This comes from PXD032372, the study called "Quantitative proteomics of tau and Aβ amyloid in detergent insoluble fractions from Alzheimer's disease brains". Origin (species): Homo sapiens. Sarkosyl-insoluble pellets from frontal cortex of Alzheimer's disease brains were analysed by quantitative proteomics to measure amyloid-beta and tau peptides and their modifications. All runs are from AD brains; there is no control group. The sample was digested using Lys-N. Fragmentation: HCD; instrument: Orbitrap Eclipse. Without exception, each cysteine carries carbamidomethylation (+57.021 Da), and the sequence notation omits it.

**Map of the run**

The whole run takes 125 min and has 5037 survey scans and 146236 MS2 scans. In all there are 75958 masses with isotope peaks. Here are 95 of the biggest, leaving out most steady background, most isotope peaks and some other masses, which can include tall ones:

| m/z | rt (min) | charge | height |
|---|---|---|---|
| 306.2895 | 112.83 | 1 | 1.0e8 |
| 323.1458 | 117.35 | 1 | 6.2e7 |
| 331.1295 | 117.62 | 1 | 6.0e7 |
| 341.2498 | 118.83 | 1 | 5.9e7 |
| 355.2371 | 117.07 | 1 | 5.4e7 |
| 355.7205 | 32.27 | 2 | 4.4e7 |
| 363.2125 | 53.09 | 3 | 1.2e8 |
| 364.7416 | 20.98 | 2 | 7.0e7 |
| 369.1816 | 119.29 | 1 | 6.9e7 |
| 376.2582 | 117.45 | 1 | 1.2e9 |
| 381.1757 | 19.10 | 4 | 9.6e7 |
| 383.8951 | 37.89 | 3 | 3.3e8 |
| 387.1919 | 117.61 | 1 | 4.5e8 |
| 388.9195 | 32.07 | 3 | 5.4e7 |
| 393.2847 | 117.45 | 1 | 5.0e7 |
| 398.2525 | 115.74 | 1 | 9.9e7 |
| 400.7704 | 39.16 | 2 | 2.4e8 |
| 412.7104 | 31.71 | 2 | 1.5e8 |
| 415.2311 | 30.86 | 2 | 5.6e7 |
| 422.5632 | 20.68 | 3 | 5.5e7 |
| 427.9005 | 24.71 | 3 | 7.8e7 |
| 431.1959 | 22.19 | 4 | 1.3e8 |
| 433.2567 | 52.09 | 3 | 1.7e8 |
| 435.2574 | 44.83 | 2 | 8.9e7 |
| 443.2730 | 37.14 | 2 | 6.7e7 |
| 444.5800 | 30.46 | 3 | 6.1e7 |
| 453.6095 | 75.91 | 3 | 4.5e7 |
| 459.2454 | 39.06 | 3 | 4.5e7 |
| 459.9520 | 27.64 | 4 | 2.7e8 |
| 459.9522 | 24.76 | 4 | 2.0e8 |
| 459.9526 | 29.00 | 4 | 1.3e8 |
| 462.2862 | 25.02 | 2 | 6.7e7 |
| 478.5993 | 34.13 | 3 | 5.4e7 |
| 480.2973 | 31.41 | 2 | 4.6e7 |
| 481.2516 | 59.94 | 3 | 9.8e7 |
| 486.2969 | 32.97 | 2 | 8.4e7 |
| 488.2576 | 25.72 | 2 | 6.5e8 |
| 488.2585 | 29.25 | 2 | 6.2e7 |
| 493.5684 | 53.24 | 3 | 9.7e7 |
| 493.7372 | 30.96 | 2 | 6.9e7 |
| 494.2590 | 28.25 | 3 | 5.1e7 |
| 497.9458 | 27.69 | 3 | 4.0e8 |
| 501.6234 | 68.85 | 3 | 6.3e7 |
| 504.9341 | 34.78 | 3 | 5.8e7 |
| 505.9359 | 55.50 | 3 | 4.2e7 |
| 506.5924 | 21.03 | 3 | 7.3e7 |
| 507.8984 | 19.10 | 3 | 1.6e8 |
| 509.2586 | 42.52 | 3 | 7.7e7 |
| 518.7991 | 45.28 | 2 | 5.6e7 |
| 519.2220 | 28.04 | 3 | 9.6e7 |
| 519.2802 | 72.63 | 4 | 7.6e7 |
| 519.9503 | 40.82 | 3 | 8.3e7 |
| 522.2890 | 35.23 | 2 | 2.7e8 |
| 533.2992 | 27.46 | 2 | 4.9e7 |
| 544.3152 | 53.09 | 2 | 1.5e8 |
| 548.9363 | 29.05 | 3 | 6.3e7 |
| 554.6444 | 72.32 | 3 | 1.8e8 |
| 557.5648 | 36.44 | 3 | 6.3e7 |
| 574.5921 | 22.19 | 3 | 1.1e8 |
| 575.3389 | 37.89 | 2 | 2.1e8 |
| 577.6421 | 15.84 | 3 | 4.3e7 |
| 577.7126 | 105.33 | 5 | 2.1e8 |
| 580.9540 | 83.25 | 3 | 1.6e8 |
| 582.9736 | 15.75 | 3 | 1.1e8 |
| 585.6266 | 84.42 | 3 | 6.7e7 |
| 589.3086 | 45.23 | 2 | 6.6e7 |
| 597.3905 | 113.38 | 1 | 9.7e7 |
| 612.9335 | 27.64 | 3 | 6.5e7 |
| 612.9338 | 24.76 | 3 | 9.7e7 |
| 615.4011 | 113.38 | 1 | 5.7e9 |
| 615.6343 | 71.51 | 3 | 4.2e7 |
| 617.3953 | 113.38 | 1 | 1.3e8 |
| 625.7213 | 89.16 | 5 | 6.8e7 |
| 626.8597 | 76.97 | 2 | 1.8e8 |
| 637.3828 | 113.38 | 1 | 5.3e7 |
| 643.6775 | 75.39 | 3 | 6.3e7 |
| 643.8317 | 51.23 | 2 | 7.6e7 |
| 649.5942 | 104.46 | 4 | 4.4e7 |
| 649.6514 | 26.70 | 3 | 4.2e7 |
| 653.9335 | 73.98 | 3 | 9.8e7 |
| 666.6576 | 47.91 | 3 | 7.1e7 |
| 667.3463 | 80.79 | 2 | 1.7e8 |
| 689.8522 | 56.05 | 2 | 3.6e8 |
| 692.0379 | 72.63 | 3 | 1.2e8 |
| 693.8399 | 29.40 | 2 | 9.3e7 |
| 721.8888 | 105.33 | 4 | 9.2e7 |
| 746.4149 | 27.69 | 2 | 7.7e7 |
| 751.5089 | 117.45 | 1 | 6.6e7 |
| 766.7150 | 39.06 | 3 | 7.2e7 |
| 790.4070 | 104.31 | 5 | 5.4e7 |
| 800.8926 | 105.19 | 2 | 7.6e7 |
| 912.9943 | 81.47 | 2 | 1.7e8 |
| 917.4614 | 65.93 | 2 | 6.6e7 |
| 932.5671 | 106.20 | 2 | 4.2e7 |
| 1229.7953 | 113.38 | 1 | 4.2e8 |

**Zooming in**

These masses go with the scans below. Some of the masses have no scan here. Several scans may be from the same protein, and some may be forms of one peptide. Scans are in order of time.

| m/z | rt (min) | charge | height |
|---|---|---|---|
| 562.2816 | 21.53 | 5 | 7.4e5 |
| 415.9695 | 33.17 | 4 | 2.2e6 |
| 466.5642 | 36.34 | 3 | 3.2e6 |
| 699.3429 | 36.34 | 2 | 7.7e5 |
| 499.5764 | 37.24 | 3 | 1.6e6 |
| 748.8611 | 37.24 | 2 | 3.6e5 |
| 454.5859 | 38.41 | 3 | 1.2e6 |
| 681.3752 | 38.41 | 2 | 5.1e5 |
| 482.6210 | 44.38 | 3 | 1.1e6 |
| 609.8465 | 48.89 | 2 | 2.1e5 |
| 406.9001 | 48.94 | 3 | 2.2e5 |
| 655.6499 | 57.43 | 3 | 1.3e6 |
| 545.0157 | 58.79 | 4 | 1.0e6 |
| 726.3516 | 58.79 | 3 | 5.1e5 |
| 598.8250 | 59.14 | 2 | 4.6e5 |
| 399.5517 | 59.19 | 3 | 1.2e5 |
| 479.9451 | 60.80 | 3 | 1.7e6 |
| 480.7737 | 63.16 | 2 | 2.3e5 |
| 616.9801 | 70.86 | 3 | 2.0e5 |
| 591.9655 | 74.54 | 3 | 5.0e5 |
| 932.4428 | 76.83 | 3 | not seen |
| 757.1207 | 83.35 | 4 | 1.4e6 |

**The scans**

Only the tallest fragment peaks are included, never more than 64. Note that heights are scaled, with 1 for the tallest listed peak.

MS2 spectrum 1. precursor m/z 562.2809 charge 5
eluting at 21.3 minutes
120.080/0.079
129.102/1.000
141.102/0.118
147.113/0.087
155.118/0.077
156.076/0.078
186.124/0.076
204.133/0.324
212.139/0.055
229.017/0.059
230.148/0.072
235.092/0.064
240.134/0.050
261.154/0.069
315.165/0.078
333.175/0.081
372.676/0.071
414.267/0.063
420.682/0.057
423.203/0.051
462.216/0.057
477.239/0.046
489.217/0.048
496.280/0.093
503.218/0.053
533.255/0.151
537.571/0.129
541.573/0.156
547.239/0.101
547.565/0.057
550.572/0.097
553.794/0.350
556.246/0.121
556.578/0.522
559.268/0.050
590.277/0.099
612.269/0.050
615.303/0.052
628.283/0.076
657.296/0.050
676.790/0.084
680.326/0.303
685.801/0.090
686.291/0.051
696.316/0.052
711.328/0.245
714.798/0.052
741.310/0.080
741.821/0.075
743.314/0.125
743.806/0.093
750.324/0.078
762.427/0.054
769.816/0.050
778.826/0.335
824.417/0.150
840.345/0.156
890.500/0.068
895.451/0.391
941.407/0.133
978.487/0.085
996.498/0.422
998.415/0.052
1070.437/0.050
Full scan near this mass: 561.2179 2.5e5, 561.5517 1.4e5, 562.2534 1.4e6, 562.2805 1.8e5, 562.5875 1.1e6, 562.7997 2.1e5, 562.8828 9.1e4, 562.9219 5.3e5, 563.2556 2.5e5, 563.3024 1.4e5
What each peak is: none made
Peptide: unassigned

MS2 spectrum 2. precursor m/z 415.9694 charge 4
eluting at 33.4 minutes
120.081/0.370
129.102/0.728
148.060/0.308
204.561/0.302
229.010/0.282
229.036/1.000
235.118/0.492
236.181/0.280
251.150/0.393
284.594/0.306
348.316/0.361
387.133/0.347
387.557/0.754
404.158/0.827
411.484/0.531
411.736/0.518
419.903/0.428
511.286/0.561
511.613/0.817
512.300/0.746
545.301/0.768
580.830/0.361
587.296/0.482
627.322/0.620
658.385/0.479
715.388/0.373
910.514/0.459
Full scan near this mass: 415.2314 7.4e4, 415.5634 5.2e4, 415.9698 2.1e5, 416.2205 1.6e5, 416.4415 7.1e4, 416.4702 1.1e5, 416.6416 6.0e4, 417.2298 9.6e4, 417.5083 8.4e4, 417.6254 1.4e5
What each peak is: y1 at 148.060, y5 at 627.322, y8 at 910.514, y9++ at 512.300, y10++ at 580.830, y10+++ at 387.557, y11+++ at 419.903, b3 at 404.158, b3-NH3 at 387.133
Peptide: KCDPHIGLLHR[+28.0313]GTE, 35%

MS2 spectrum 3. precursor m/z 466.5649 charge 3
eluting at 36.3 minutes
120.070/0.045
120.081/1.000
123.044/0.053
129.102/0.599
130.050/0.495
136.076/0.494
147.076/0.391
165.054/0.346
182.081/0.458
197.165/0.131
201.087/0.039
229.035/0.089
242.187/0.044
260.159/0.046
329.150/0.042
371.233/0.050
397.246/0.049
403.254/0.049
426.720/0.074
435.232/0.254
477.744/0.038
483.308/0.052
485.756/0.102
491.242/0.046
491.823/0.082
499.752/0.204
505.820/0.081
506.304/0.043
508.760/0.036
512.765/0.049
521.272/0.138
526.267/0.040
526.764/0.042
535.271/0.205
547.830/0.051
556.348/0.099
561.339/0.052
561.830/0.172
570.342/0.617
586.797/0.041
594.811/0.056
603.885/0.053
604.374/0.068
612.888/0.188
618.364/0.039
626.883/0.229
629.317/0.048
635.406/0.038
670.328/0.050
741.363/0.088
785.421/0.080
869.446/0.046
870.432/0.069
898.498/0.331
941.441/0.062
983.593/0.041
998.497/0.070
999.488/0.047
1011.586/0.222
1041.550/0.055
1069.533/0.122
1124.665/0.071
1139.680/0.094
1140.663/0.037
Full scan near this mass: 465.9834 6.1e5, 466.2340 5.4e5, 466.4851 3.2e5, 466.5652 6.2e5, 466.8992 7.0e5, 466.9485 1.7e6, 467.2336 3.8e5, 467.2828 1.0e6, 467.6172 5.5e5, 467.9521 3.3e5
What each peak is: y1 at 182.081, y2 at 329.150, b8++ at 435.232, b9 at 998.497, b9++ at 499.752, b10 at 1069.533, b10++ at 535.271, b8-NH3++ at 426.720, b9-NH3++ at 491.242, b10-H2O++ at 526.267, imm. F at 120.081, imm. Y at 136.076, b10-H2O++ isotope at 526.764
Peptide: KANNRVADEAFY, 90%

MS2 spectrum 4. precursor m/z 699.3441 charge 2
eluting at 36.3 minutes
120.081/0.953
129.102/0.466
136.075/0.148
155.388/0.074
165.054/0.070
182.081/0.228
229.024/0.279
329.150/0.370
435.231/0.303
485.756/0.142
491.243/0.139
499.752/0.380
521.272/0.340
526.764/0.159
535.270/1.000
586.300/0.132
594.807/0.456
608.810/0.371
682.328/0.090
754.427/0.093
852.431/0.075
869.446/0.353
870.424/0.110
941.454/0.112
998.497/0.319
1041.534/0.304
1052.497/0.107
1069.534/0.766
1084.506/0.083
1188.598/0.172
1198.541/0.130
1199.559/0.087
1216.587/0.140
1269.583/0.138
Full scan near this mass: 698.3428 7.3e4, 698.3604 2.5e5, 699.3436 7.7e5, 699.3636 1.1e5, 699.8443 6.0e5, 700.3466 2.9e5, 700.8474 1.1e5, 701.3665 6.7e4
Same neutral mass as scan 3, in a different charge state and at about the same time. Recurring here: scan 3's b8++, b9, b9++, b10, b10++, y1 and y2.
What each peak is: y1 at 182.081, y2 at 329.150, y9 at 1084.506, y10 at 1198.541, y11 at 1269.583, b7 at 754.427, b8 at 869.446, b8++ at 435.231, b9 at 998.497, b9++ at 499.752, b10 at 1069.534, b10++ at 535.270, b11 at 1216.587, b11++ at 608.810, b8-NH3 at 852.431, b9-NH3++ at 491.243, b10-NH3 at 1052.497, b10-NH3++ at 526.764, b11-NH3 at 1199.559, a10 at 1041.534, imm. F at 120.081, imm. Y at 136.075
Peptide: KANNRVADEAFY, 99%

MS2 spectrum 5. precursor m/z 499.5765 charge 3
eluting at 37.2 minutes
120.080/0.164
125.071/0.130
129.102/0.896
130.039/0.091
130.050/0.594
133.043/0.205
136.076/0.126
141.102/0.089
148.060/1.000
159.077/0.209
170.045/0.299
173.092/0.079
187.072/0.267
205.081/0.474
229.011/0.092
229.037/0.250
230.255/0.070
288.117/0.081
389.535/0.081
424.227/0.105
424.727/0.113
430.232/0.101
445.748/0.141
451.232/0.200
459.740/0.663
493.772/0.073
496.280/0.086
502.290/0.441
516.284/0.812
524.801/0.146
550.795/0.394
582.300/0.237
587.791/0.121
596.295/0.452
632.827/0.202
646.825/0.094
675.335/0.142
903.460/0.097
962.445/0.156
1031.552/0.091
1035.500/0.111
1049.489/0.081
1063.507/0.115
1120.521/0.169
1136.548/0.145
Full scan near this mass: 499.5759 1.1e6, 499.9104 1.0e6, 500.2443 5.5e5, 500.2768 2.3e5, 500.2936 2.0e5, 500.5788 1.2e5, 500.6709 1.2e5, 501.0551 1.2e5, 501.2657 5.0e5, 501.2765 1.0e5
What each peak is: y1 at 148.060, y2 at 205.081, b4 at 430.232, b7++ at 424.227, b8++ at 459.740, b9 at 1031.552, b9++ at 516.284, b10++ at 596.295, b11++ at 646.825, b12++ at 675.335, y1-H2O at 130.050, y2-H2O at 187.072, y3-H2O at 288.117, y9-H2O at 1049.489, b8-NH3++ at 451.232, b10-NH3++ at 587.791, internal-TG at 159.077, internal-TA at 173.092, imm. F at 120.080, imm. C(cam) at 133.043, b7++ isotope at 424.727
Peptide: KTAENFRALCTGE, 99%

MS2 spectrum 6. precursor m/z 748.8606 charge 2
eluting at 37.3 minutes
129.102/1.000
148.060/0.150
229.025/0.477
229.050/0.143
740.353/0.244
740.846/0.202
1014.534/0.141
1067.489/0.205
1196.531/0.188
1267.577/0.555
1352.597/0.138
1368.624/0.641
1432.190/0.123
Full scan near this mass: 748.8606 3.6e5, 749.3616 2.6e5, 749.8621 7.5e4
What each peak is: y1 at 148.060, y9 at 1067.489, y10 at 1196.531, y11 at 1267.577, y12 at 1368.624, b9-NH3 at 1014.534, precursor-NH3++ at 740.353
Peptide: KTAENFRALCTGE, 90%

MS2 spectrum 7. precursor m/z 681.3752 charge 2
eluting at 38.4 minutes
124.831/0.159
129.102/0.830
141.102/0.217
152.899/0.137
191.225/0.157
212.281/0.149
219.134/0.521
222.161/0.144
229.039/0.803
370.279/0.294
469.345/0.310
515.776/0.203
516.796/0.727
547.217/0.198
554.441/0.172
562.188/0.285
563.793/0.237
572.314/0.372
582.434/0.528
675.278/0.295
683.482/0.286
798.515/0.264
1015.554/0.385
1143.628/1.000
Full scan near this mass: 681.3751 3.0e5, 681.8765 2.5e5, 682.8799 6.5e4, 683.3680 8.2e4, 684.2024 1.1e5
What each peak is: y2 at 219.134, b3 at 370.279, b4 at 469.345, b5 at 582.434, b6 at 683.482, b7 at 798.515, b9 at 1015.554, b10 at 1143.628, b10++ at 572.314, y5-NH3 at 547.217, b10-NH3++ at 563.793, a5 at 554.441
Peptide: KKIVITDCGQLS, 99%

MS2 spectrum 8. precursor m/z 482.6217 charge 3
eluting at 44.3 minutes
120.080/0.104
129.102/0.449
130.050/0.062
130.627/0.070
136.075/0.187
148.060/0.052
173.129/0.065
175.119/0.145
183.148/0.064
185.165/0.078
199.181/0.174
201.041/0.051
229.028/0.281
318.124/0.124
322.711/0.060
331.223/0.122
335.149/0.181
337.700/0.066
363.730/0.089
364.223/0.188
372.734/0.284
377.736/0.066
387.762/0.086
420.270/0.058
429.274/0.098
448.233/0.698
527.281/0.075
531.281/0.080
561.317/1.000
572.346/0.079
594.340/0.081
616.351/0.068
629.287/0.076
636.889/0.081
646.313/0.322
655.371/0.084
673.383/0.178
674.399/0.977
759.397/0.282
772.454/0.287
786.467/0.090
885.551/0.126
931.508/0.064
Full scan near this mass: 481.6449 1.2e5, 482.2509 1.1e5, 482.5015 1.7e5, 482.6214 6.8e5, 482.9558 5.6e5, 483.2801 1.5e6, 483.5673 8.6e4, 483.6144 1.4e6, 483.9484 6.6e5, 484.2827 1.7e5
What each peak is: y1 at 175.119, y2 at 335.149, y3 at 448.233, y4 at 561.317, y5 at 674.399, y5++ at 337.700, b5 at 572.346, b6 at 673.383, b7 at 772.454, b8 at 885.551, y2-NH3 at 318.124, b6-H2O at 655.371
Peptide: KVKTDTVLILCR, 99%

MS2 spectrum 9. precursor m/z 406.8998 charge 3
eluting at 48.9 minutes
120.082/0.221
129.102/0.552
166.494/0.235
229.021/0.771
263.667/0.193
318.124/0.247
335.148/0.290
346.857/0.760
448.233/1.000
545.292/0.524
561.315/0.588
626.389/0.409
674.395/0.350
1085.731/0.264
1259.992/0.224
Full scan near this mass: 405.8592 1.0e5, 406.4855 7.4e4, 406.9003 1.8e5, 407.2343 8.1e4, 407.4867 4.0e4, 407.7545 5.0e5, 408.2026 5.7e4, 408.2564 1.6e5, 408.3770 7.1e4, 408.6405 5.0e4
Relative to scan 8, the neutral mass is about 227.17 Da lighter. Recurring here: that scan's y2, y3, y4 and y5. Shifted by that mass: that scan's b7 to 545.292 (b5 here).
What each peak is: y2 at 335.148, y3 at 448.233, y4 at 561.315, y5 at 674.395, b5 at 545.292, y2-NH3 at 318.124
Peptide: KTDTVLILCR, 90%

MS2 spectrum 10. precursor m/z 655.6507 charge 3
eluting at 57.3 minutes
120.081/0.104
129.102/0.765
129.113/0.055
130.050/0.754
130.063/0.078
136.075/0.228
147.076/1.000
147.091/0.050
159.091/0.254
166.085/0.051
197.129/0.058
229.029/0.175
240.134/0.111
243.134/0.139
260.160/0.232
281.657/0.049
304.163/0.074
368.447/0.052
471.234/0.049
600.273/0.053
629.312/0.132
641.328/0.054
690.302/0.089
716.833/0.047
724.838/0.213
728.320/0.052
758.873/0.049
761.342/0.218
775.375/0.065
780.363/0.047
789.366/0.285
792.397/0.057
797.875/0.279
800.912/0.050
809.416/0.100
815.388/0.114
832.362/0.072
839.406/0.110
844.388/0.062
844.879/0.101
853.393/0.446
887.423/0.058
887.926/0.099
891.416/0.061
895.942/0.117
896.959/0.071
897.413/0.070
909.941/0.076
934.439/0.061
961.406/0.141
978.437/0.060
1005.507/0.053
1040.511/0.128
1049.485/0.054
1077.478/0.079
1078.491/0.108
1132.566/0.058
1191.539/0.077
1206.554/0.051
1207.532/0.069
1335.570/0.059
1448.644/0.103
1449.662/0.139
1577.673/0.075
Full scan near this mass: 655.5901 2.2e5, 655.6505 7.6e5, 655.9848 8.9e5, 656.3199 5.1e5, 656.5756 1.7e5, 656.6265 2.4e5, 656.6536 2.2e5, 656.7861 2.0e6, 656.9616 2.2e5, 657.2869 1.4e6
What each peak is: y1 at 147.076, y2 at 260.160, y12++ at 797.875, b5 at 629.312, b6 at 815.388, b7 at 978.437, b8 at 1049.485, b11++ at 724.838, b12++ at 789.366, b13++ at 853.393, b14++ at 909.941, y1-NH3 at 130.050, y2-NH3 at 243.134, y11-NH3 at 1448.644, y12-NH3 at 1577.673, b2-H2O at 240.134, b12-H2O++ at 780.363, b13-H2O++ at 844.388, b13-NH3++ at 844.879, imm. R at 129.113, imm. Y at 136.075, imm. W at 159.091
Peptide: KELEEWYARQDEQLQ, 99%

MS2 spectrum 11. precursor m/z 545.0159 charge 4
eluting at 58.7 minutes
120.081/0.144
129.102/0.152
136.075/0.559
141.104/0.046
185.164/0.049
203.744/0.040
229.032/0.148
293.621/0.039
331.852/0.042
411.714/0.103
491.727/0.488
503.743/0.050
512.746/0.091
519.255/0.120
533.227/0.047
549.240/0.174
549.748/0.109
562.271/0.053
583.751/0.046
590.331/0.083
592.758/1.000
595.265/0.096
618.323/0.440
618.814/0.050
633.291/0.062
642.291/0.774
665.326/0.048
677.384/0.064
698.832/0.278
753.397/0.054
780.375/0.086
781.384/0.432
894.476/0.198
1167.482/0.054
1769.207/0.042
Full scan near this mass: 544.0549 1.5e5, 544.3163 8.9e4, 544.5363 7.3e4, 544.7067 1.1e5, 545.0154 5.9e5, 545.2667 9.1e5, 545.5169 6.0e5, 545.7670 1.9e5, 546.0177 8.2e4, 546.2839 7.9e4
What each peak is: y4 at 595.265, y8++ at 491.727, y9++ at 549.240, y10++ at 592.758, y11++ at 642.291, y12++ at 698.832, y13++ at 780.375, b5 at 519.255, b6 at 618.323, b7 at 781.384, b8 at 894.476, y10-NH3 at 1167.482, y10-H2O++ at 583.751, y11-H2O++ at 633.291, a6 at 590.331, imm. F at 120.081, imm. Y at 136.075
Peptide: KGEFGVYLVSDGSSRPYRC, 90%

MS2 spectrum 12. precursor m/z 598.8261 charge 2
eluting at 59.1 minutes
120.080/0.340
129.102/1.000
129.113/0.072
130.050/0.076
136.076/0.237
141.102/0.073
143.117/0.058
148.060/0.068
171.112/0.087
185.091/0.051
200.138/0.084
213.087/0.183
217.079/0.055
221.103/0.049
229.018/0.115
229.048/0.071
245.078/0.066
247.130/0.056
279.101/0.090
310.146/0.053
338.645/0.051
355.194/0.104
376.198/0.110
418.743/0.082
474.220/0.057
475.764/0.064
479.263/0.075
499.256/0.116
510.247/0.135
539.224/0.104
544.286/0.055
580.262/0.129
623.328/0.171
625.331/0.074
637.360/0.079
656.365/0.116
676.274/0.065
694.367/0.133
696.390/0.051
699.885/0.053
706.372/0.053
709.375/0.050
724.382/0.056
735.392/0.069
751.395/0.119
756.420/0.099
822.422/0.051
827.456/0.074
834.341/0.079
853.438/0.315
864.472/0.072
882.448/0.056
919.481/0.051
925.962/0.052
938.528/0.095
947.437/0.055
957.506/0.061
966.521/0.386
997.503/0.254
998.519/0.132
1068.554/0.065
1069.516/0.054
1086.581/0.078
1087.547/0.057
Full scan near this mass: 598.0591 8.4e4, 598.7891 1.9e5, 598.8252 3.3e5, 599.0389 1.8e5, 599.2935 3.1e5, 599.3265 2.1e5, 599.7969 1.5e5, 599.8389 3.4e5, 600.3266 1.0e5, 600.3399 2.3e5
What each peak is: y2 at 247.130, y6 at 625.331, y10 at 997.503, y10++ at 499.256, y11 at 1068.554, b2 at 200.138, b7 at 709.375, b7++ at 355.194, b10++ at 475.764, y9-H2O at 882.448, imm. F at 120.080
Peptide: KAPGFAHLAGLD, 90%

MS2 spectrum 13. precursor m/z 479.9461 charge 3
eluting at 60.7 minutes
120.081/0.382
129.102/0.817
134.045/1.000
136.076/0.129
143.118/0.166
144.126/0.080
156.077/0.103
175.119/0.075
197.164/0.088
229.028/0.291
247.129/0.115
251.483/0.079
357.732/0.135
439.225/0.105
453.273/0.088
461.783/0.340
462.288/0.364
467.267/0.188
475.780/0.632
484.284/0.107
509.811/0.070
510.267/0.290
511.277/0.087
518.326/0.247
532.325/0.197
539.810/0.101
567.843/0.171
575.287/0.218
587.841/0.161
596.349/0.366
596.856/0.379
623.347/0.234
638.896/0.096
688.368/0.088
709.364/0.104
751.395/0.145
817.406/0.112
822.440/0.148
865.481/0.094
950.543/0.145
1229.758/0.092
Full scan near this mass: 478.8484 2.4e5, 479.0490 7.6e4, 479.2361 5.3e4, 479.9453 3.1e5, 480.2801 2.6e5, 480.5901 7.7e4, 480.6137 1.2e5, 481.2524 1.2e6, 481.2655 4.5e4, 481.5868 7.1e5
Against scan 12, the neutral mass is about 241.18 Da heavier. Shared peaks include scan 12's y2. Moved by the same mass, divided by the ion's charge: that scan's b7 to 950.543 (b9 here), b7++ to 475.780 (b9++ here), b10++ to 596.349 (b12++ here).
What each peak is: y1 at 134.045, y2 at 247.129, b9 at 950.543, b9++ at 475.780, b10++ at 532.325, b11++ at 567.843, b12++ at 596.349, b9-NH3++ at 467.267, b12-NH3++ at 587.841, imm. F at 120.081, b12++ isotope at 596.856
Peptide: KIKAPGFAHLAGLD, 90%

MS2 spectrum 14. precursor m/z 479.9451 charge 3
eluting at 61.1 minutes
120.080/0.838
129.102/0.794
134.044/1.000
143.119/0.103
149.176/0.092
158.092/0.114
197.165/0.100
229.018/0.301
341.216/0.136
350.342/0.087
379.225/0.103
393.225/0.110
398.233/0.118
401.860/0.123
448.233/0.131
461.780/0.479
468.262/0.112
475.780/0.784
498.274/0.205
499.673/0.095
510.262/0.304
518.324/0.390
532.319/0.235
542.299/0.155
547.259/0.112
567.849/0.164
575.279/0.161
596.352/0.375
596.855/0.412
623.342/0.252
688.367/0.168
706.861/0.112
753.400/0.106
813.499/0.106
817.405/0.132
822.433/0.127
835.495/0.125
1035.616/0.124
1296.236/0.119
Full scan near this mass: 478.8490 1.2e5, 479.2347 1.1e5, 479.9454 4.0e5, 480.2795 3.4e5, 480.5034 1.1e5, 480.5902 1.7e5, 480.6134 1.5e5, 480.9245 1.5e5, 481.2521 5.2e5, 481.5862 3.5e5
The same precursor as scan 13 and at about the same time. The peaks in common include that scan's b9++, b10++, b11++, b12++ and y1.
What each peak is: y1 at 134.044, b8 at 813.499, b9++ at 475.780, b10++ at 532.319, b11++ at 567.849, b12++ at 596.352, internal-AHLA at 393.225, imm. F at 120.080, b12++ isotope at 596.855
Peptide: KIKAPGFAHLAGLD, 90%

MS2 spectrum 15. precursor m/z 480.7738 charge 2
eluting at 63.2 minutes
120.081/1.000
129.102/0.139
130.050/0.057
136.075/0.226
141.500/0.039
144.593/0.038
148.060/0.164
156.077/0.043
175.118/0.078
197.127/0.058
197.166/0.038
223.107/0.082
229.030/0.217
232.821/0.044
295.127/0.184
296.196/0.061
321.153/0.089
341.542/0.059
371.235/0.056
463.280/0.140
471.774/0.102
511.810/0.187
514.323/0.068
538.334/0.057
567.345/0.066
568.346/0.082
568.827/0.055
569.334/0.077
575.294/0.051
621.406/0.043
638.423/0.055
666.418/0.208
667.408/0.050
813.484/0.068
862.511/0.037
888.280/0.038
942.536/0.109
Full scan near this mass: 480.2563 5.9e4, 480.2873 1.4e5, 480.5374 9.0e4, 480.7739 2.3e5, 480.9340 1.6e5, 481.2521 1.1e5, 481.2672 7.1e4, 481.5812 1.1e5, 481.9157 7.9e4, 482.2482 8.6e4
What each peak is: y1 at 148.060, y2 at 295.127, b5 at 567.345, b6 at 666.418, b7 at 813.484, y1-H2O at 130.050, a6 at 638.423, precursor-H2O++ at 471.774, internal-PV at 197.127, internal-PVV at 296.196, imm. F at 120.081
Peptide: KLEPVVFE, 99%

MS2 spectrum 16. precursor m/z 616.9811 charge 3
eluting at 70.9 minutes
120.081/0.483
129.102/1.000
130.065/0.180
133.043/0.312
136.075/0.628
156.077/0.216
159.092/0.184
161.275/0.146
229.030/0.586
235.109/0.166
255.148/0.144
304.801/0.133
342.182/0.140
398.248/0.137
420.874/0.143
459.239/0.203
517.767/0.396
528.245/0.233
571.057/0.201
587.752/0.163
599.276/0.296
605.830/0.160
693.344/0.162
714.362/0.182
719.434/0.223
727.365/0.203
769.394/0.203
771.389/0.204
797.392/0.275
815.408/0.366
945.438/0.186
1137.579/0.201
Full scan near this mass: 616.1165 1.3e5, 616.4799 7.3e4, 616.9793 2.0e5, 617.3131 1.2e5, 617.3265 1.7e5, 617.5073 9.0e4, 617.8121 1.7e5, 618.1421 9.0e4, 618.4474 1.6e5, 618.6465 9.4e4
What each peak is: y2 at 255.148, y3 at 342.182, y5 at 528.245, y6 at 599.276, y8 at 769.394, y11++ at 517.767, b6 at 714.362, b7 at 815.408, b11 at 1137.579, b7-H2O at 797.392, internal-YA at 235.109, imm. F at 120.081, imm. Y at 136.075
Peptide: KFFYAGTPPAGLAADSHV, 90%

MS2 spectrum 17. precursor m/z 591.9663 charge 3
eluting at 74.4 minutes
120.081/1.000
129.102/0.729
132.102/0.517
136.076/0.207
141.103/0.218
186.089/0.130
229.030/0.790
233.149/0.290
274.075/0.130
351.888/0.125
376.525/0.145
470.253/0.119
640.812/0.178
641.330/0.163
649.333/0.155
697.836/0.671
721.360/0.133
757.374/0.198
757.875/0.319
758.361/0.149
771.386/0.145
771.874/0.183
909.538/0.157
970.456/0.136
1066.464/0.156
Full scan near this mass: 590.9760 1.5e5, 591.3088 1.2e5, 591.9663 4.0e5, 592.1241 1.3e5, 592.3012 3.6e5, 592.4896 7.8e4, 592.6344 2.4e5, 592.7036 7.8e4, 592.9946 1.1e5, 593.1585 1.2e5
What each peak is: y1 at 132.102, y2 at 233.149, b8++ at 470.253, b11++ at 640.812, b12++ at 697.836, b13++ at 771.386, imm. F at 120.081, imm. Y at 136.076
Peptide: KSIYGSRFPDENFTL, 90%

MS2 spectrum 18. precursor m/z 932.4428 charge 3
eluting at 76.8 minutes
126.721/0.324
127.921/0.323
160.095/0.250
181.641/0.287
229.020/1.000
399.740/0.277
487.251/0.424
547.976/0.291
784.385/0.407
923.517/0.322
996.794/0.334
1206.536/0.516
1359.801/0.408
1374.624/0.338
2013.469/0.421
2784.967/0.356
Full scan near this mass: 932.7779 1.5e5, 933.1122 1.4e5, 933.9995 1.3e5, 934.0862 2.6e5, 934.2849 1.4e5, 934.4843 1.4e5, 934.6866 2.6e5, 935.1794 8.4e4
What each peak is: y6 at 487.251, y9 at 784.385, b10 at 1206.536, b12 at 1374.624
Peptide: KFQSCLSPEEPAPESPQVPEAPGGSAV, 60%

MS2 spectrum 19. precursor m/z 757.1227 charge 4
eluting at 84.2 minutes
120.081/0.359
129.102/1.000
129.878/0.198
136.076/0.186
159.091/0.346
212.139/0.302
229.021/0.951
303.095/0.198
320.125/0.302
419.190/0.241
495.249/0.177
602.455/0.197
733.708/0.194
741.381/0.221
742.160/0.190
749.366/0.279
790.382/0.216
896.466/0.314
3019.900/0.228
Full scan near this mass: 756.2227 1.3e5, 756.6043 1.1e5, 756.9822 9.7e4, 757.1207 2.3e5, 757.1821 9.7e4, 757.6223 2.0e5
What each peak is: none made
Peptide: no reliable match

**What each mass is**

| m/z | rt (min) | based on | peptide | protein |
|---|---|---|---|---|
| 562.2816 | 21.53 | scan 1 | unknown | - |
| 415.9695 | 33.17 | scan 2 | KCDPHIGLLHR[+28.0313]GTE (only a guess) | NDUFS2, if the peptide is right |
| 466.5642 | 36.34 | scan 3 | KANNRVADEAFY | CLTA |
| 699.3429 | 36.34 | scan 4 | KANNRVADEAFY | CLTA |
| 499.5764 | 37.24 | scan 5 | KTAENFRALCTGE | PPIF (or a close relative) |
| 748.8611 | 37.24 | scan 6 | KTAENFRALCTGE | PPIF (or a close relative) |
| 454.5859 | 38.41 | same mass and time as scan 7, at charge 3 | KKIVITDCGQLS | PPIF |
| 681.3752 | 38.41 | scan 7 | KKIVITDCGQLS | PPIF |
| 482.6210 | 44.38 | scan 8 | KVKTDTVLILCR | CACYBP |
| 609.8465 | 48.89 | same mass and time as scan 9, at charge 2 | KTDTVLILCR | CACYBP |
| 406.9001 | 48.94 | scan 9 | KTDTVLILCR | CACYBP |
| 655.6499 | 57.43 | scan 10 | KELEEWYARQDEQLQ | CLTA |
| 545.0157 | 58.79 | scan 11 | KGEFGVYLVSDGSSRPYRC | NDUFS2 |
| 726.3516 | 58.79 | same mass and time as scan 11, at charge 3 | KGEFGVYLVSDGSSRPYRC | NDUFS2 |
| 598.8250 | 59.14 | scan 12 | KAPGFAHLAGLD | NDUFS2 |
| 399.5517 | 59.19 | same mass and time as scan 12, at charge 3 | KAPGFAHLAGLD | NDUFS2 |
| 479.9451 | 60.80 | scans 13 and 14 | KIKAPGFAHLAGLD | NDUFS2 |
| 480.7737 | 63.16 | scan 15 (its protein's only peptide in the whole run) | KLEPVVFE | SMAP2 (rests on one peptide) |
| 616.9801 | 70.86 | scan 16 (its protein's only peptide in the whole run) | KFFYAGTPPAGLAADSHV | ENDOD1 (rests on one peptide) |
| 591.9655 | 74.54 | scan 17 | KSIYGSRFPDENFTL | PPIF |
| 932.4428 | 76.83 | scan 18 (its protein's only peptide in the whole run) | KFQSCLSPEEPAPESPQVPEAPGGSAV (uncertain) | TSC22D3, if the peptide is right (rests on one peptide) |
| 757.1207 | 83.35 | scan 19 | unknown | - |

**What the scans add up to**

- Scans 3, 4 and 10: 2 peptides of Clathrin light chain A (CLTA, P09496). These scans cover residues 141-155 and 158-169 of its 248 residues.
- Scans 5, 6, 7 and 17: 3 peptides of Peptidyl-prolyl cis-trans isomerase F, mitochondrial (PPIF, P30405). These scans cover residues 73-85, 118-132 and 196-207 of its 207 residues. 1 of the peptides could also come from a close relative.
- Scans 8 and 9: 2 peptides of Calcyclin-binding protein (CACYBP, Q9HB71). These scans cover residues 144-155 of its 228 residues.
- Scans 11, 12, 13 and 14: 3 peptides of NADH dehydrogenase [ubiquinone] iron-sulfur protein 2, mitochondrial (NDUFS2, O75306). These scans cover residues 404-436 of its 463 residues. Scan 2 may belong here too.